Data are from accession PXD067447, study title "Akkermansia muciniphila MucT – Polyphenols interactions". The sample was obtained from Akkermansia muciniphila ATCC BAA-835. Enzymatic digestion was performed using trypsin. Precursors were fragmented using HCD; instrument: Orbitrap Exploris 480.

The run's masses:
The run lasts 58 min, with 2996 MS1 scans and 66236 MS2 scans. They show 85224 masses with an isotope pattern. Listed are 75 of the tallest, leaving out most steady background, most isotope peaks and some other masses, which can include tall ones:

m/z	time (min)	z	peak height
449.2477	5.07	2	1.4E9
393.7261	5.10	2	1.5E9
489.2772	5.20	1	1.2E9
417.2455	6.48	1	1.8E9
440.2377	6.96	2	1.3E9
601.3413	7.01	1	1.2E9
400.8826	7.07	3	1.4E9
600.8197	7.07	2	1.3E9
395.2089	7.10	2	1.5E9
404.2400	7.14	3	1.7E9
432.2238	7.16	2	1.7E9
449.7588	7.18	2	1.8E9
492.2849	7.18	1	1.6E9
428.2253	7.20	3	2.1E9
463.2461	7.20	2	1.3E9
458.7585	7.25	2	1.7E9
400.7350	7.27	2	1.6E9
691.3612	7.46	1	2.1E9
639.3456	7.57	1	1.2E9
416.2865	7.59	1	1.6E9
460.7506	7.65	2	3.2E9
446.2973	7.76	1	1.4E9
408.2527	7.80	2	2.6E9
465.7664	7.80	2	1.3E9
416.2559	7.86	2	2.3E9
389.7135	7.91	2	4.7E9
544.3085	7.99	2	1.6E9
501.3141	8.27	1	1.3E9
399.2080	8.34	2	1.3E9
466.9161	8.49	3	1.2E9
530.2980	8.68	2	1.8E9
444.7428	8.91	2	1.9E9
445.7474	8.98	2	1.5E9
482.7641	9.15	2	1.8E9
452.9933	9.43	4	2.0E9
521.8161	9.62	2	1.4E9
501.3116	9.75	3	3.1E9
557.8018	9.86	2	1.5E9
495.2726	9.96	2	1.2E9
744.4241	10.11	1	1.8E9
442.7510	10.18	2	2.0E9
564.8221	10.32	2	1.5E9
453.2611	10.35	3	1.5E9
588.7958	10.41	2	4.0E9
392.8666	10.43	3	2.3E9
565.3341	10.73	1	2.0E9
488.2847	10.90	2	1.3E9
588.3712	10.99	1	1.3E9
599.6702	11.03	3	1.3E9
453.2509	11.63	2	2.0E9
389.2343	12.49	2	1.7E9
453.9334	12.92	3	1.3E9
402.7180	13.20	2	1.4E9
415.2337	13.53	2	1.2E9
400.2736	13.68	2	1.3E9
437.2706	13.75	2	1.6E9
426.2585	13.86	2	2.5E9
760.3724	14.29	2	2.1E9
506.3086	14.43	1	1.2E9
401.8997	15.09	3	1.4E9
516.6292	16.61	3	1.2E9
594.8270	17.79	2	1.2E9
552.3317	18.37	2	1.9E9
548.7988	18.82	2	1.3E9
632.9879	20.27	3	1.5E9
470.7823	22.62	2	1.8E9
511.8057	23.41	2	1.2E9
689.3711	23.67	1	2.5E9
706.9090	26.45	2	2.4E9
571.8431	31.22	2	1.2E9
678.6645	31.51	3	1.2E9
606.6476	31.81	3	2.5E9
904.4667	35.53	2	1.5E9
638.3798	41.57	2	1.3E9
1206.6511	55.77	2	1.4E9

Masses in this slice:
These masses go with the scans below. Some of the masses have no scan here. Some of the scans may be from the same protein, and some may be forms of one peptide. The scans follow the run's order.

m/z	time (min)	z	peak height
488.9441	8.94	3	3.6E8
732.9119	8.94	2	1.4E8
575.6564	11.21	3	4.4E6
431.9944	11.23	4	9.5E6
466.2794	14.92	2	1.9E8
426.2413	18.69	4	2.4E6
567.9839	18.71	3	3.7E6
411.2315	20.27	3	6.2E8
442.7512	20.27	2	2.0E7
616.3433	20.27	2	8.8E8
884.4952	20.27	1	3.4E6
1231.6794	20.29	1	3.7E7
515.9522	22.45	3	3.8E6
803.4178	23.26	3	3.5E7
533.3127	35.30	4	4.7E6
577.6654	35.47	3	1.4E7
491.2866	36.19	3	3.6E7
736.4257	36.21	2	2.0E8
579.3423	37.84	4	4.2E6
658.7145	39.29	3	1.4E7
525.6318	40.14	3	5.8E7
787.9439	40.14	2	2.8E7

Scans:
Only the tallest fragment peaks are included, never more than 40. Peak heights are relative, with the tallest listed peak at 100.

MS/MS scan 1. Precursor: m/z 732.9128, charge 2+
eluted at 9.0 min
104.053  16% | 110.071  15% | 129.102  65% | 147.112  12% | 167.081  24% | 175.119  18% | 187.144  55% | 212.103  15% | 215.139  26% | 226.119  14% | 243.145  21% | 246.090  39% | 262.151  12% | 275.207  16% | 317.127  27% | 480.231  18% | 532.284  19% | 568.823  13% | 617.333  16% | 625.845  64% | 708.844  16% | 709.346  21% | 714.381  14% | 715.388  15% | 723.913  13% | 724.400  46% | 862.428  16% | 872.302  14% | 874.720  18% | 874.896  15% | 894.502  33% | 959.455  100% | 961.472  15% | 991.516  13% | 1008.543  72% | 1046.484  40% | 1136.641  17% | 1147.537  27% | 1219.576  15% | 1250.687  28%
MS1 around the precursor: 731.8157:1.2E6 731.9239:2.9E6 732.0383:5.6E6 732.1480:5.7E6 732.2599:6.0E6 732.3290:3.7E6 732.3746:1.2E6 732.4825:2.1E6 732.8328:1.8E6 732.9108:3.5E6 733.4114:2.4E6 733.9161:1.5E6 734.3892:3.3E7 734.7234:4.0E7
Match: TINKNGAYNTLKK [almost certain]
Protein: Large ribosomal subunit protein bL28 (rpmB, B2URC9)
Annotation: y1+ 147.112 | y2+ 275.207 | y8+ 894.502 | y9+ 1008.543 | y10+ 1136.641 | y10++ 568.823 | y11+ 1250.687 | y11++ 625.845 | b2+ 215.139 | y1-H2O+ 129.102 | y9-NH3+ 991.516 | y11-NH3++ 617.333 | b9-NH3+ 959.455 | b9-NH3++ 480.231 | a2+ 187.144 | prec-NH3++ 724.400 | int(NK) 243.145
Further peaks fit a co-eluting peptide: MNATSPNTDANTAR (2+, m/z 732.33): y1+ 175.119 | b2+ 246.090 | b3+ 317.127 | y5+ 532.284 | y10+ 1046.484 | y11+ 1147.537

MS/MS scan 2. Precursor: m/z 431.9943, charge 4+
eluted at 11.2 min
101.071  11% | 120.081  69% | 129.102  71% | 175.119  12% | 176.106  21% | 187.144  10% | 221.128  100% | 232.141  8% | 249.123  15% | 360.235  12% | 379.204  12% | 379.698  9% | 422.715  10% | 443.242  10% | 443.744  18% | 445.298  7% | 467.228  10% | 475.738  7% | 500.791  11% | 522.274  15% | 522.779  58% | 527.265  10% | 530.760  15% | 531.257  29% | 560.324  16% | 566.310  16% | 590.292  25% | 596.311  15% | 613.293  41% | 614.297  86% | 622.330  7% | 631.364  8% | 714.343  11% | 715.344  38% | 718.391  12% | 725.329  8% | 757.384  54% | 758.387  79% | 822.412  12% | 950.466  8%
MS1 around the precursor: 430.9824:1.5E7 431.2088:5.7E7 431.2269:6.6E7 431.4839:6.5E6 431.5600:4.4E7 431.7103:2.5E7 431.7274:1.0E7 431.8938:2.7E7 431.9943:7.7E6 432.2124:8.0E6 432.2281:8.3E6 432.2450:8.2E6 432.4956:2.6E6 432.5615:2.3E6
Match: SRICIIRGTMPHKGR [highly likely]
Protein: Large ribosomal subunit protein bL28 (rpmB, B2URC9)
Annotation: y1+ 175.119 | y2+ 232.141 | y3+ 360.235 | b9++ 500.791 | b10++ 566.310

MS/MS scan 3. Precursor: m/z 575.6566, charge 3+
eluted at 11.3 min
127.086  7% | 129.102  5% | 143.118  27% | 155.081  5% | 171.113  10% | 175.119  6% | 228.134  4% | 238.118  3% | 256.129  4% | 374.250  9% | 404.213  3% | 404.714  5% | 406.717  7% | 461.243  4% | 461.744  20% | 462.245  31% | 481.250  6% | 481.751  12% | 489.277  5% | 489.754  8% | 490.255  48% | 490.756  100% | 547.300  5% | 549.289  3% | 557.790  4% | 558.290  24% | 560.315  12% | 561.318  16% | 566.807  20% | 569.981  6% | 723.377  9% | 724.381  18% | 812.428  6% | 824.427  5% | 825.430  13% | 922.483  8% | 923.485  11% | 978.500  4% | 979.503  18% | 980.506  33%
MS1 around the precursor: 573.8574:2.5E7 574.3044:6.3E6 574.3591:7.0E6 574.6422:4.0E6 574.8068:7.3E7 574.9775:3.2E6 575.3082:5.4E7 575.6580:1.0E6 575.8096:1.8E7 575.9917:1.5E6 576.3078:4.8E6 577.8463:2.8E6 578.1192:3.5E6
Match: SRICIIRGTMPHKGR [about even]
Protein: Large ribosomal subunit protein bL28 (rpmB, B2URC9), if the peptide is right
Annotation: y1+ 175.119 | y7-H2O++ 404.714 | b10-NH3++ 557.790 | prec-NH3+++ 569.981
Further peaks fit a co-eluting peptide: GIGPTYADKAR (2+, m/z 574.81): b2+ 171.113 | b3+ 228.134 | y3+ 374.250 | y4+ 489.277 | y5+ 560.315 | y6+ 723.377 | y7+ 824.427 | y9+ 978.500

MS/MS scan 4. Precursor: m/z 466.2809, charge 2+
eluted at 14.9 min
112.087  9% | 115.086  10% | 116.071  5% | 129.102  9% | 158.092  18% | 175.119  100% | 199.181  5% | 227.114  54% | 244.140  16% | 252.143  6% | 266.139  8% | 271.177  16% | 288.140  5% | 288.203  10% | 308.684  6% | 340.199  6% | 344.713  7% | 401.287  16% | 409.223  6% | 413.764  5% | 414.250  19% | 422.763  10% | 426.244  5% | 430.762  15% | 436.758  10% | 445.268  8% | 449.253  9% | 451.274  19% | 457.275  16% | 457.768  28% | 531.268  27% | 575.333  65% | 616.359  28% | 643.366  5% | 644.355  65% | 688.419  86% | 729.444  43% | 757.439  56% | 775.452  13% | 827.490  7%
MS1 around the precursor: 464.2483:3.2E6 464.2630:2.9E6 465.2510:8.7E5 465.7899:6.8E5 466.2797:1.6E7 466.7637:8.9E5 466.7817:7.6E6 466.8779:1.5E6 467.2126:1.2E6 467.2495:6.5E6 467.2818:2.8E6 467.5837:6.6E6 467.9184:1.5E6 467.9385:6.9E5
Match: SRIC(pam)IIR [highly likely]
Protein: Large ribosomal subunit protein bL28 (rpmB, B2URC9)
Annotation: y1+ 175.119 | y2+ 288.203 | y3+ 401.287 | y4+ 575.333 | y5+ 688.419 | y5++ 344.713 | y6++ 422.763 | b2+ 244.140 | b4+ 531.268 | b4++ 266.139 | b5+ 644.355 | b6+ 757.439 | y1-NH3+ 158.092 | y2-NH3+ 271.177 | y6-NH3+ 827.490 | y6-NH3++ 414.250 | b2-NH3+ 227.114 | b3-NH3+ 340.199 | a5+ 616.359 | a6+ 729.444 | prec-H2O++ 457.275 | prec-NH3++ 457.768 | int(IC(pam)) 288.140 | immonium R-NH3 112.087

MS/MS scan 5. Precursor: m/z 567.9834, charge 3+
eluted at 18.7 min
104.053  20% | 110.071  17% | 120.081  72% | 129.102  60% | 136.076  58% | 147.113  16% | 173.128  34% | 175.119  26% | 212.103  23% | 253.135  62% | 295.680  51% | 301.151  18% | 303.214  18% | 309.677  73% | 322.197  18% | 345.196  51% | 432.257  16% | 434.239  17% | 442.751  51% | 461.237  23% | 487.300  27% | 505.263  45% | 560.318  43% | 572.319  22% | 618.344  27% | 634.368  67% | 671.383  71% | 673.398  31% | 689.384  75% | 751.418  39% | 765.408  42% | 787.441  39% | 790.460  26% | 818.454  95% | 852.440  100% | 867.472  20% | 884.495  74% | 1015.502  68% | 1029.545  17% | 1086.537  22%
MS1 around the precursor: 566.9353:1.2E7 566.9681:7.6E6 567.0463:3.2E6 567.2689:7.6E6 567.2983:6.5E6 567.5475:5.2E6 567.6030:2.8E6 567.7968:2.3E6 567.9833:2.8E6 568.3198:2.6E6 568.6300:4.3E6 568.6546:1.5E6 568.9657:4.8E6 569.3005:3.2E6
Match: TVNRTVFPNLQEKR [almost certain]
Protein: Large ribosomal subunit protein bL28 (rpmB, B2URC9)
Annotation: y1+ 175.119 | y2+ 303.214 | y3+ 432.257 | y4+ 560.318 | y5+ 673.398 | y6+ 787.441 | y7+ 884.495 | y7++ 442.751 | y12++ 751.418 | b5+ 572.319 | b6+ 671.383 | b7+ 818.454 | b9+ 1029.545 | y7-NH3+ 867.472 | y7-NH3++ 434.239 | a2+ 173.128 | a7+ 790.460 | int(PN) 212.103 | immonium F 120.081
Further peaks fit a co-eluting peptide: RHPNIAYSMFSRPK (3+, m/z 568.63): y1+ 147.113 | y4+ 487.300 | b4+ 505.263 | b5+ 618.344 | y5+ 634.368 | b6+ 689.384 | y6+ 765.408 | y7+ 852.440 | y8+ 1015.502 | y9+ 1086.537

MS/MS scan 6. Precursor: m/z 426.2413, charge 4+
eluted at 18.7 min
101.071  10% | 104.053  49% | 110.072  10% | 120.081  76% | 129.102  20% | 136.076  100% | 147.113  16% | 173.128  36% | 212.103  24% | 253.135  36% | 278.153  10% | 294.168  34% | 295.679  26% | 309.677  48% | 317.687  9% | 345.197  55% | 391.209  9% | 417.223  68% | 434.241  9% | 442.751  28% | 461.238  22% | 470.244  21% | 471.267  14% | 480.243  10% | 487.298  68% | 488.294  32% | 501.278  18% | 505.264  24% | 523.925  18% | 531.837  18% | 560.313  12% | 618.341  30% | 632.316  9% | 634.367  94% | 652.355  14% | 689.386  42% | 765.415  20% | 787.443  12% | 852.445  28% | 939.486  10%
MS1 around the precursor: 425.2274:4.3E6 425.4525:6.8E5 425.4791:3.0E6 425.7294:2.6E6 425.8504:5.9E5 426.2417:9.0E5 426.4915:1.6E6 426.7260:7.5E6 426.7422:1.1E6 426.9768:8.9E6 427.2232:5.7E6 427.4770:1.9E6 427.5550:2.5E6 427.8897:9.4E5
Same neutral mass as scan 5, at another charge and at about the same time. Shared peaks include scan 5's y4+, y6+ and y7++.
Match: TVNRTVFPNLQEKR [highly likely]
Protein: Large ribosomal subunit protein bL28 (rpmB, B2URC9)
Annotation: y4+ 560.313 | y6+ 787.443 | y7++ 442.751 | y12+++ 501.278 | b4+ 471.267 | y7-NH3++ 434.241 | a2+ 173.128 | immonium Q 101.071 | immonium F 120.081
Further peaks fit a co-eluting peptide: RHPNIAYSMFSRPK (4+, m/z 426.73): y1+ 147.113 | b2+ 294.168 | y4+ 487.298 | b4+ 505.264 | y5+ 634.367 | b6+ 689.386 | b7+ 852.445 | b8+ 939.486

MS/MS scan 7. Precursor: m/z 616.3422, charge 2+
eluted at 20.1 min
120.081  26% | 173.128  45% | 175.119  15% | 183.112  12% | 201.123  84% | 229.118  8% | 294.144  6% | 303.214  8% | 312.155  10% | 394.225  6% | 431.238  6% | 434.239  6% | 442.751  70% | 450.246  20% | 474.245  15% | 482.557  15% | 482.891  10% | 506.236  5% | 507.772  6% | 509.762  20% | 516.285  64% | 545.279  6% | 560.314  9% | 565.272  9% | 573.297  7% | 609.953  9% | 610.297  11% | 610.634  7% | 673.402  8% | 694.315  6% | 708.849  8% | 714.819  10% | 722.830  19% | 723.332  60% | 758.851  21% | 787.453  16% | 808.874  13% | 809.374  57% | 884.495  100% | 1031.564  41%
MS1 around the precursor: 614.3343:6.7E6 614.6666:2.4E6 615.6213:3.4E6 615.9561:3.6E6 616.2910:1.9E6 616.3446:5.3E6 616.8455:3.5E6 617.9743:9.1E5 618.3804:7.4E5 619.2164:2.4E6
Against scan 5, the neutral mass is about 470.26 Da lighter. Recurring here: that scan's y1+, y2+, y4+, y5+, y7+ and y7++. Moved by the same mass, divided by the ion's charge: that scan's b6+ to 201.123 (b2+ here), y12++ to 516.285 (y8++ here).
Match: TVFPNLQEKR [almost certain]
Protein: Large ribosomal subunit protein bL28 (rpmB, B2URC9)
Annotation: y1+ 175.119 | y2+ 303.214 | y4+ 560.314 | y5+ 673.402 | y6++ 394.225 | y7+ 884.495 | y7++ 442.751 | y8+ 1031.564 | y8++ 516.285 | b2+ 201.123 | y7-NH3++ 434.239 | y8-NH3++ 507.772 | b2-H2O+ 183.112 | a2+ 173.128 | immonium F 120.081

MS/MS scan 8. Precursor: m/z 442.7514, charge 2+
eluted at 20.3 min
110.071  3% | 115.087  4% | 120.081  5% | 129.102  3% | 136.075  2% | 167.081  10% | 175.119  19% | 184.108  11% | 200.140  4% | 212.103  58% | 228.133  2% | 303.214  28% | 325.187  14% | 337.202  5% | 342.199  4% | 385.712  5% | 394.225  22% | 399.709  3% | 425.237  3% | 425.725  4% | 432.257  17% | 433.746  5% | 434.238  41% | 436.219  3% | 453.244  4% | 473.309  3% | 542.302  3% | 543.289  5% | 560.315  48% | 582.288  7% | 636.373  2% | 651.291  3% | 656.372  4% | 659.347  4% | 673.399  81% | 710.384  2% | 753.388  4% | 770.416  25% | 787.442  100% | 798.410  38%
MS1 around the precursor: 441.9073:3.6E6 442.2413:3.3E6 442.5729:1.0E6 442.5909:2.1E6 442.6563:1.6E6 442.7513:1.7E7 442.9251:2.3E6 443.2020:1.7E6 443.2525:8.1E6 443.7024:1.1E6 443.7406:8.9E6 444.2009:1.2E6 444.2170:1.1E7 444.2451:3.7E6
Compared with scan 7, the neutral mass is about 347.18 Da lighter. The two peak together, so the shorter may have broken off the longer in the ion source. The peaks in common include that scan's y1+, y2+, y4+, y5+ and y6++.
Match: PNLQEKR [almost certain]
Protein: Large ribosomal subunit protein bL28 (rpmB, B2URC9)
Annotation: y1+ 175.119 | y2+ 303.214 | y3+ 432.257 | y4+ 560.315 | y5+ 673.399 | y5++ 337.202 | y6+ 787.442 | y6++ 394.225 | b2+ 212.103 | b3+ 325.187 | b4+ 453.244 | b5+ 582.288 | b6+ 710.384 | y4-H2O+ 542.302 | y4-NH3+ 543.289 | y5-NH3+ 656.372 | y6-NH3+ 770.416 | y6-NH3++ 385.712 | b4-NH3+ 436.219 | a2+ 184.108 | prec-H2O++ 433.746 | prec-NH3++ 434.238 | int(NL-CO) 200.140 | int(NL) 228.133

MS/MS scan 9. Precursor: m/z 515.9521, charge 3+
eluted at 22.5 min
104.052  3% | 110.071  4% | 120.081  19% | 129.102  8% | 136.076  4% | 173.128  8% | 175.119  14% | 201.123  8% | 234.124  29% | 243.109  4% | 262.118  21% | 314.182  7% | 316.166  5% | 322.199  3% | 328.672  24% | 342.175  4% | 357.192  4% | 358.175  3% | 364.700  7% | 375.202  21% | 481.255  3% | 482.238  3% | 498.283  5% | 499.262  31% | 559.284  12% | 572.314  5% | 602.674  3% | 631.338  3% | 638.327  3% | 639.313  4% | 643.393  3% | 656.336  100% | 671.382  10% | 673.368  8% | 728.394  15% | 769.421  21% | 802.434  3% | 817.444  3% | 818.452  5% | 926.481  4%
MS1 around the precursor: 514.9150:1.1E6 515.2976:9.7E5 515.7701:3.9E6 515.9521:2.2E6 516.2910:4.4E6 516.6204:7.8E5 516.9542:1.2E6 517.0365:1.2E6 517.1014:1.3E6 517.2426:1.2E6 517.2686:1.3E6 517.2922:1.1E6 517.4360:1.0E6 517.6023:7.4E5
Compared with scan 5, the neutral mass is about 156.09 Da lighter. Shared peaks include that scan's b5+, b6+ and b7+. Moved by the same mass, divided by the ion's charge: scan 5's y6+ to 631.338 (y5+ here), y7+ to 728.394 (y6+ here), y7++ to 364.700 (y6++ here), y12++ to 673.368 (y11++ here).
Match: TVNRTVFPNLQEK [highly likely]
Protein: Large ribosomal subunit protein bL28 (rpmB, B2URC9)
Annotation: y5+ 631.338 | y6+ 728.394 | y6++ 364.700 | y11++ 673.368 | b2+ 201.123 | b5+ 572.314 | b6+ 671.382 | b7+ 818.452 | y1-H2O+ 129.102 | a2+ 173.128 | immonium F 120.081
Further peaks fit a co-eluting peptide: NFLPPESAR (2+, m/z 515.77): y1+ 175.119 | b2+ 262.118 | b3+ 375.202 | y5+ 559.284 | y6+ 656.336 | y7+ 769.421

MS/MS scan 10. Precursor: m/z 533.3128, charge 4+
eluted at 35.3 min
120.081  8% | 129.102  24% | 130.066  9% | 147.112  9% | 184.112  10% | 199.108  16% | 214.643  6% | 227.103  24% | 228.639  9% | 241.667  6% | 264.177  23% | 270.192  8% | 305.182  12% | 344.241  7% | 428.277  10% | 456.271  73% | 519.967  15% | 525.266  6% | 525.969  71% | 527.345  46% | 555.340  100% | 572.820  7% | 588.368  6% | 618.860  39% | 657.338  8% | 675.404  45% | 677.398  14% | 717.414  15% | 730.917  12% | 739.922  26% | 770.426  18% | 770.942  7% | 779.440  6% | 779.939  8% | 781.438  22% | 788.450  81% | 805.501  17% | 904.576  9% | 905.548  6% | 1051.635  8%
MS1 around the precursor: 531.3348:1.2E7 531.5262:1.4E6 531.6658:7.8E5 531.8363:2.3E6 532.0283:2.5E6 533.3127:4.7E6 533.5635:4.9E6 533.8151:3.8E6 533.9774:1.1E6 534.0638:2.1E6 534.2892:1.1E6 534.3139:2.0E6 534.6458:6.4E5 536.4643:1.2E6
Match: RIWVPELGQFVKMKISAK [almost certain]
Protein: Large ribosomal subunit protein bL28 (rpmB, B2URC9)
Annotation: y1+ 147.112 | y3+ 305.182 | y6+ 677.398 | y7+ 805.501 | y9+ 1051.635 | y11++ 618.860 | y12++ 675.404 | y13++ 739.922 | y14++ 788.450 | y14+++ 525.969 | b2+ 270.192 | b3+ 456.271 | b3++ 228.639 | b4+ 555.340 | b6+ 781.438 | y1-H2O+ 129.102 | y13-H2O++ 730.917 | y14-H2O++ 779.440 | y14-NH3++ 779.939 | a3+ 428.277 | a4+ 527.345 | int(PE-CO) 199.108 | int(PE) 227.103 | int(PELGQ) 525.266 | immonium F 120.081

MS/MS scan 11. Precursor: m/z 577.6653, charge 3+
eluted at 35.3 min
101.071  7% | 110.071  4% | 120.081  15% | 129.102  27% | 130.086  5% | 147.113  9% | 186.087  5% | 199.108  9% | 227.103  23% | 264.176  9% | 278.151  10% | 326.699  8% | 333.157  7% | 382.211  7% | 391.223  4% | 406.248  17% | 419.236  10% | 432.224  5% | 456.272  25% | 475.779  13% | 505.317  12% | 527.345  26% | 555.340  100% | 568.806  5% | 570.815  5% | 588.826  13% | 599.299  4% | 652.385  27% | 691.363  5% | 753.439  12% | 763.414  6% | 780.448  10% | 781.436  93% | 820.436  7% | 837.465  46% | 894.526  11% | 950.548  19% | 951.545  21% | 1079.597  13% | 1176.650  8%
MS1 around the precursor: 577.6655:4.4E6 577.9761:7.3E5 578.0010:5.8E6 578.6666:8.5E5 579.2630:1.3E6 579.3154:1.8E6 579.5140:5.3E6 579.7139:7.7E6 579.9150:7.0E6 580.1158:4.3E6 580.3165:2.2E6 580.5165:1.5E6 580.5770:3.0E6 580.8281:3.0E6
Against scan 10, the neutral mass is about 399.25 Da lighter. Shared peaks include that scan's b3+, b4+, b6+ and y1+. Moved by the same mass, divided by the ion's charge: that scan's y6+ to 278.151 (y2+ here), y7+ to 406.248 (y3+ here), y11++ to 419.236 (y7++ here), y12++ to 475.779 (y8++ here), y14++ to 588.826 (y10++ here).
Match: RIWVPELGQFVKMK [almost certain]
Protein: Large ribosomal subunit protein bL28 (rpmB, B2URC9)
Annotation: y1+ 147.113 | y2+ 278.151 | y3+ 406.248 | y4+ 505.317 | y6+ 780.448 | y7+ 837.465 | y7++ 419.236 | y8+ 950.548 | y8++ 475.779 | y10+ 1176.650 | y10++ 588.826 | b3+ 456.272 | b4+ 555.340 | b5+ 652.385 | b5++ 326.699 | b6+ 781.436 | b6++ 391.223 | b7+ 894.526 | b8+ 951.545 | b9+ 1079.597 | y1-H2O+ 129.102 | y1-NH3+ 130.086 | y7-NH3+ 820.436 | b6-H2O++ 382.211 | a4+ 527.345 | a6+ 753.439 | int(GQ) 186.087 | int(PE-CO) 199.108 | int(PE) 227.103 | int(GQF) 333.157 | int(GQFV) 432.224 | immonium Q 101.071 | immonium F 120.081

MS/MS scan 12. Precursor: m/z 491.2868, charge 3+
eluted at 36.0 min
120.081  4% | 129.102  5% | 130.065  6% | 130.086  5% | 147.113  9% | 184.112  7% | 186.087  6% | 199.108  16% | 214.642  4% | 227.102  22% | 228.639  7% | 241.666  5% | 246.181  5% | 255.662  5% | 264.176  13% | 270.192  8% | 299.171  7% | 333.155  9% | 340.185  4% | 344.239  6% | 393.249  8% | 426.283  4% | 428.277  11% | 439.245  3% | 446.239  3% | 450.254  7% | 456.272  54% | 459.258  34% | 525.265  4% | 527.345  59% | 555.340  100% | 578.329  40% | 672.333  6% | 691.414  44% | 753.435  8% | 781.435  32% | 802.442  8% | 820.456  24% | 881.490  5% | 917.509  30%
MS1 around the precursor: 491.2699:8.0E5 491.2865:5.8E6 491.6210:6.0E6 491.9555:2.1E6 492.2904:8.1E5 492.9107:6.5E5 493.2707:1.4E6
Relative to scan 11, the neutral mass is about 259.14 Da lighter. Recurring here: scan 11's b3+, b4+, b6+ and y1+. Moved by the same mass, divided by the ion's charge: that scan's y4+ to 246.181 (y2+ here), y7+ to 578.329 (y5+ here), y8+ to 691.414 (y6+ here), y10+ to 917.509 (y8+ here), y10++ to 459.258 (y8++ here).
Match: RIWVPELGQFVK [almost certain]
Protein: Large ribosomal subunit protein bL28 (rpmB, B2URC9)
Annotation: y1+ 147.113 | y2+ 246.181 | y3+ 393.249 | y5+ 578.329 | y6+ 691.414 | y7+ 820.456 | y8+ 917.509 | y8++ 459.258 | b2+ 270.192 | b3+ 456.272 | b3++ 228.639 | b4+ 555.340 | b6+ 781.435 | y1-H2O+ 129.102 | y1-NH3+ 130.086 | y7-H2O+ 802.442 | y8-H2O++ 450.254 | b3-NH3+ 439.245 | a3+ 428.277 | a4+ 527.345 | a6+ 753.435 | int(GQ) 186.087 | int(PE-CO) 199.108 | int(PE) 227.102 | int(LGQ) 299.171 | int(GQF) 333.155 | int(PEL) 340.185 | int(LGQF) 446.239 | int(PELGQ) 525.265 | int(PELGQF) 672.333 | immonium F 120.081

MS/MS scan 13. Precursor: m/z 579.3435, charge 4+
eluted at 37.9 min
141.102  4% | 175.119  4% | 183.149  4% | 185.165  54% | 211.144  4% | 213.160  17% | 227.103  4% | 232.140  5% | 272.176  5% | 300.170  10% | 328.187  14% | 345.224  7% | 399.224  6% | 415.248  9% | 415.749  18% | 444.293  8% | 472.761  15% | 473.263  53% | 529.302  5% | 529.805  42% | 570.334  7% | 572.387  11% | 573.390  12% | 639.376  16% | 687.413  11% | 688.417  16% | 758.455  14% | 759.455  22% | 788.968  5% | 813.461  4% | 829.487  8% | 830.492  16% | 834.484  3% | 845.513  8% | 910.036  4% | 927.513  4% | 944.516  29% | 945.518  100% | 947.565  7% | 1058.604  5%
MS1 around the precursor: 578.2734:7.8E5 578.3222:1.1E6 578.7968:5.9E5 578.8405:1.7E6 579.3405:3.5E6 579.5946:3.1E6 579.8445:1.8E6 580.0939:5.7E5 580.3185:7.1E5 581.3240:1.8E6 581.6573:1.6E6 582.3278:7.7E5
Match: IWVPELGQFVKMKISAKALR [highly likely]
Protein: Large ribosomal subunit protein bL28 (rpmB, B2URC9)
Annotation: y1+ 175.119 | y14++ 788.968 | y15++ 845.513 | y16++ 910.036 | y17+++ 639.376 | b2+ 300.170 | a2+ 272.176

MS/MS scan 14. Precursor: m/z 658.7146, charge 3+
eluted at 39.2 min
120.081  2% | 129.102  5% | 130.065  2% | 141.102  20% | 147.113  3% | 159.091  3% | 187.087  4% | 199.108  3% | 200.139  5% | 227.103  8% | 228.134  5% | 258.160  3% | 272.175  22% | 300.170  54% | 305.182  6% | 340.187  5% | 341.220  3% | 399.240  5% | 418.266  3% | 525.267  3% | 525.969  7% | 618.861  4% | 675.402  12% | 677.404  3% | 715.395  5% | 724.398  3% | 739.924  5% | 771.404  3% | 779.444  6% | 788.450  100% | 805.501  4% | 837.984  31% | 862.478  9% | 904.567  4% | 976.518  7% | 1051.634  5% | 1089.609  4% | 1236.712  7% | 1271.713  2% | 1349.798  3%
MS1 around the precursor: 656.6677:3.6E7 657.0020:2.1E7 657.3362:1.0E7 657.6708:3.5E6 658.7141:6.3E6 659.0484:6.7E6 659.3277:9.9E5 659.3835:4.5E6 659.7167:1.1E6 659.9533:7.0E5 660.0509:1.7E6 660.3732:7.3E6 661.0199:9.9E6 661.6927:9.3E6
Relative to scan 10, the neutral mass is about 156.10 Da lighter. Recurring here: that scan's y6+, y7+, y9+, y11++, y12++, y13++, y14++ and y14+++. Moved by the same mass: scan 10's b3+ to 300.170 (b2+ here), b4+ to 399.240 (b3+ here).
Match: IWVPELGQFVKMKISAK [almost certain]
Protein: Large ribosomal subunit protein bL28 (rpmB, B2URC9)
Annotation: y1+ 147.113 | y3+ 305.182 | y4+ 418.266 | y6+ 677.404 | y7+ 805.501 | y8+ 904.567 | y9+ 1051.634 | y11+ 1236.712 | y11++ 618.861 | y12+ 1349.798 | y12++ 675.402 | y13++ 739.924 | y14++ 788.450 | y14+++ 525.969 | y15++ 837.984 | b2+ 300.170 | b3+ 399.240 | y1-H2O+ 129.102 | y2-H2O+ 200.139 | y14-H2O++ 779.444 | a2+ 272.175 | int(PE-CO) 199.108 | int(PE) 227.103 | int(PEL) 340.187 | int(PELGQ) 525.267 | immonium F 120.081 | immonium W 159.091

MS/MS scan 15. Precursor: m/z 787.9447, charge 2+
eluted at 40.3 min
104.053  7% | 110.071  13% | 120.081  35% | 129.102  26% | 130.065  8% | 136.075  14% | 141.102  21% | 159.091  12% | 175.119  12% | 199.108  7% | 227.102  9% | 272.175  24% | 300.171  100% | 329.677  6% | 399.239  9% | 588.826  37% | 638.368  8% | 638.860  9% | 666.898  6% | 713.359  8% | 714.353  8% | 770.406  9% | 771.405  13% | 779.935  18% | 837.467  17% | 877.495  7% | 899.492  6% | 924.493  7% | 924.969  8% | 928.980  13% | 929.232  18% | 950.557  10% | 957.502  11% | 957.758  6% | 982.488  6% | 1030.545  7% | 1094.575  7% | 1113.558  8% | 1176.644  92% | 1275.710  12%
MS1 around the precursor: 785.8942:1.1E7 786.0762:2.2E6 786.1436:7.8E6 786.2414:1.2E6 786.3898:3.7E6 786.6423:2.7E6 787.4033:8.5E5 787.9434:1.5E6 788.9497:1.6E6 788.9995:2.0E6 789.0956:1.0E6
Against scan 11, the neutral mass is about 156.10 Da lighter. Shared peaks include that scan's y7+, y8+, y10+ and y10++. Moved by the same mass: that scan's b3+ to 300.171 (b2+ here), b4+ to 399.239 (b3+ here).
Match: IWVPELGQFVKMK [highly likely]
Protein: Large ribosomal subunit protein bL28 (rpmB, B2URC9)
Annotation: y7+ 837.467 | y8+ 950.557 | y10+ 1176.644 | y10++ 588.826 | y11+ 1275.710 | b2+ 300.171 | b3+ 399.239 | y1-H2O+ 129.102 | a2+ 272.175 | int(PE-CO) 199.108 | int(PE) 227.102 | immonium M 104.053 | immonium F 120.081 | immonium W 159.091

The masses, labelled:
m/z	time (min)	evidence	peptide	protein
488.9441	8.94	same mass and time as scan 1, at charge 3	TINKNGAYNTLKK	rpmB
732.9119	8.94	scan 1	TINKNGAYNTLKK	rpmB
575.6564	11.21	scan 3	SRICIIRGTMPHKGR (uncertain)	rpmB, if the peptide is right
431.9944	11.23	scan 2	SRICIIRGTMPHKGR	rpmB
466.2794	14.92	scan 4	SRIC(pam)IIR	rpmB
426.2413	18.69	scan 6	TVNRTVFPNLQEKR	rpmB
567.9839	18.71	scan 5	TVNRTVFPNLQEKR	rpmB
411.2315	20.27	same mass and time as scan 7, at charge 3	TVFPNLQEKR	rpmB
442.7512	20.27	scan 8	PNLQEKR	rpmB
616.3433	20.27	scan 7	TVFPNLQEKR	rpmB
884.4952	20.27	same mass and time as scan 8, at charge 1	PNLQEKR	rpmB
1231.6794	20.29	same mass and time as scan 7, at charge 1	TVFPNLQEKR	rpmB
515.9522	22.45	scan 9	TVNRTVFPNLQEK	rpmB
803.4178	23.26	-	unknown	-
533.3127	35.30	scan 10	RIWVPELGQFVKMKISAK	rpmB
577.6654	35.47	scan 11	RIWVPELGQFVKMK	rpmB
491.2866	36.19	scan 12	RIWVPELGQFVK	rpmB
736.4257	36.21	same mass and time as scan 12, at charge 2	RIWVPELGQFVK	rpmB
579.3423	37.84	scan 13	IWVPELGQFVKMKISAKALR	rpmB
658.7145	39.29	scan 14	IWVPELGQFVKMKISAK	rpmB
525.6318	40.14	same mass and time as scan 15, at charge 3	IWVPELGQFVKMK	rpmB
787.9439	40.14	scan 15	IWVPELGQFVKMK	rpmB

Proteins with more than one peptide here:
- Scans 1, 2, 4, 5, 6, 7, 8, 9, 10, 11, 12, 13, 14 and 15: 13 peptides of Large ribosomal subunit protein bL28 (rpmB, B2URC9). These scans cover residues 2-16 and 37-83 of its 87 residues. Scan 3 may belong here too.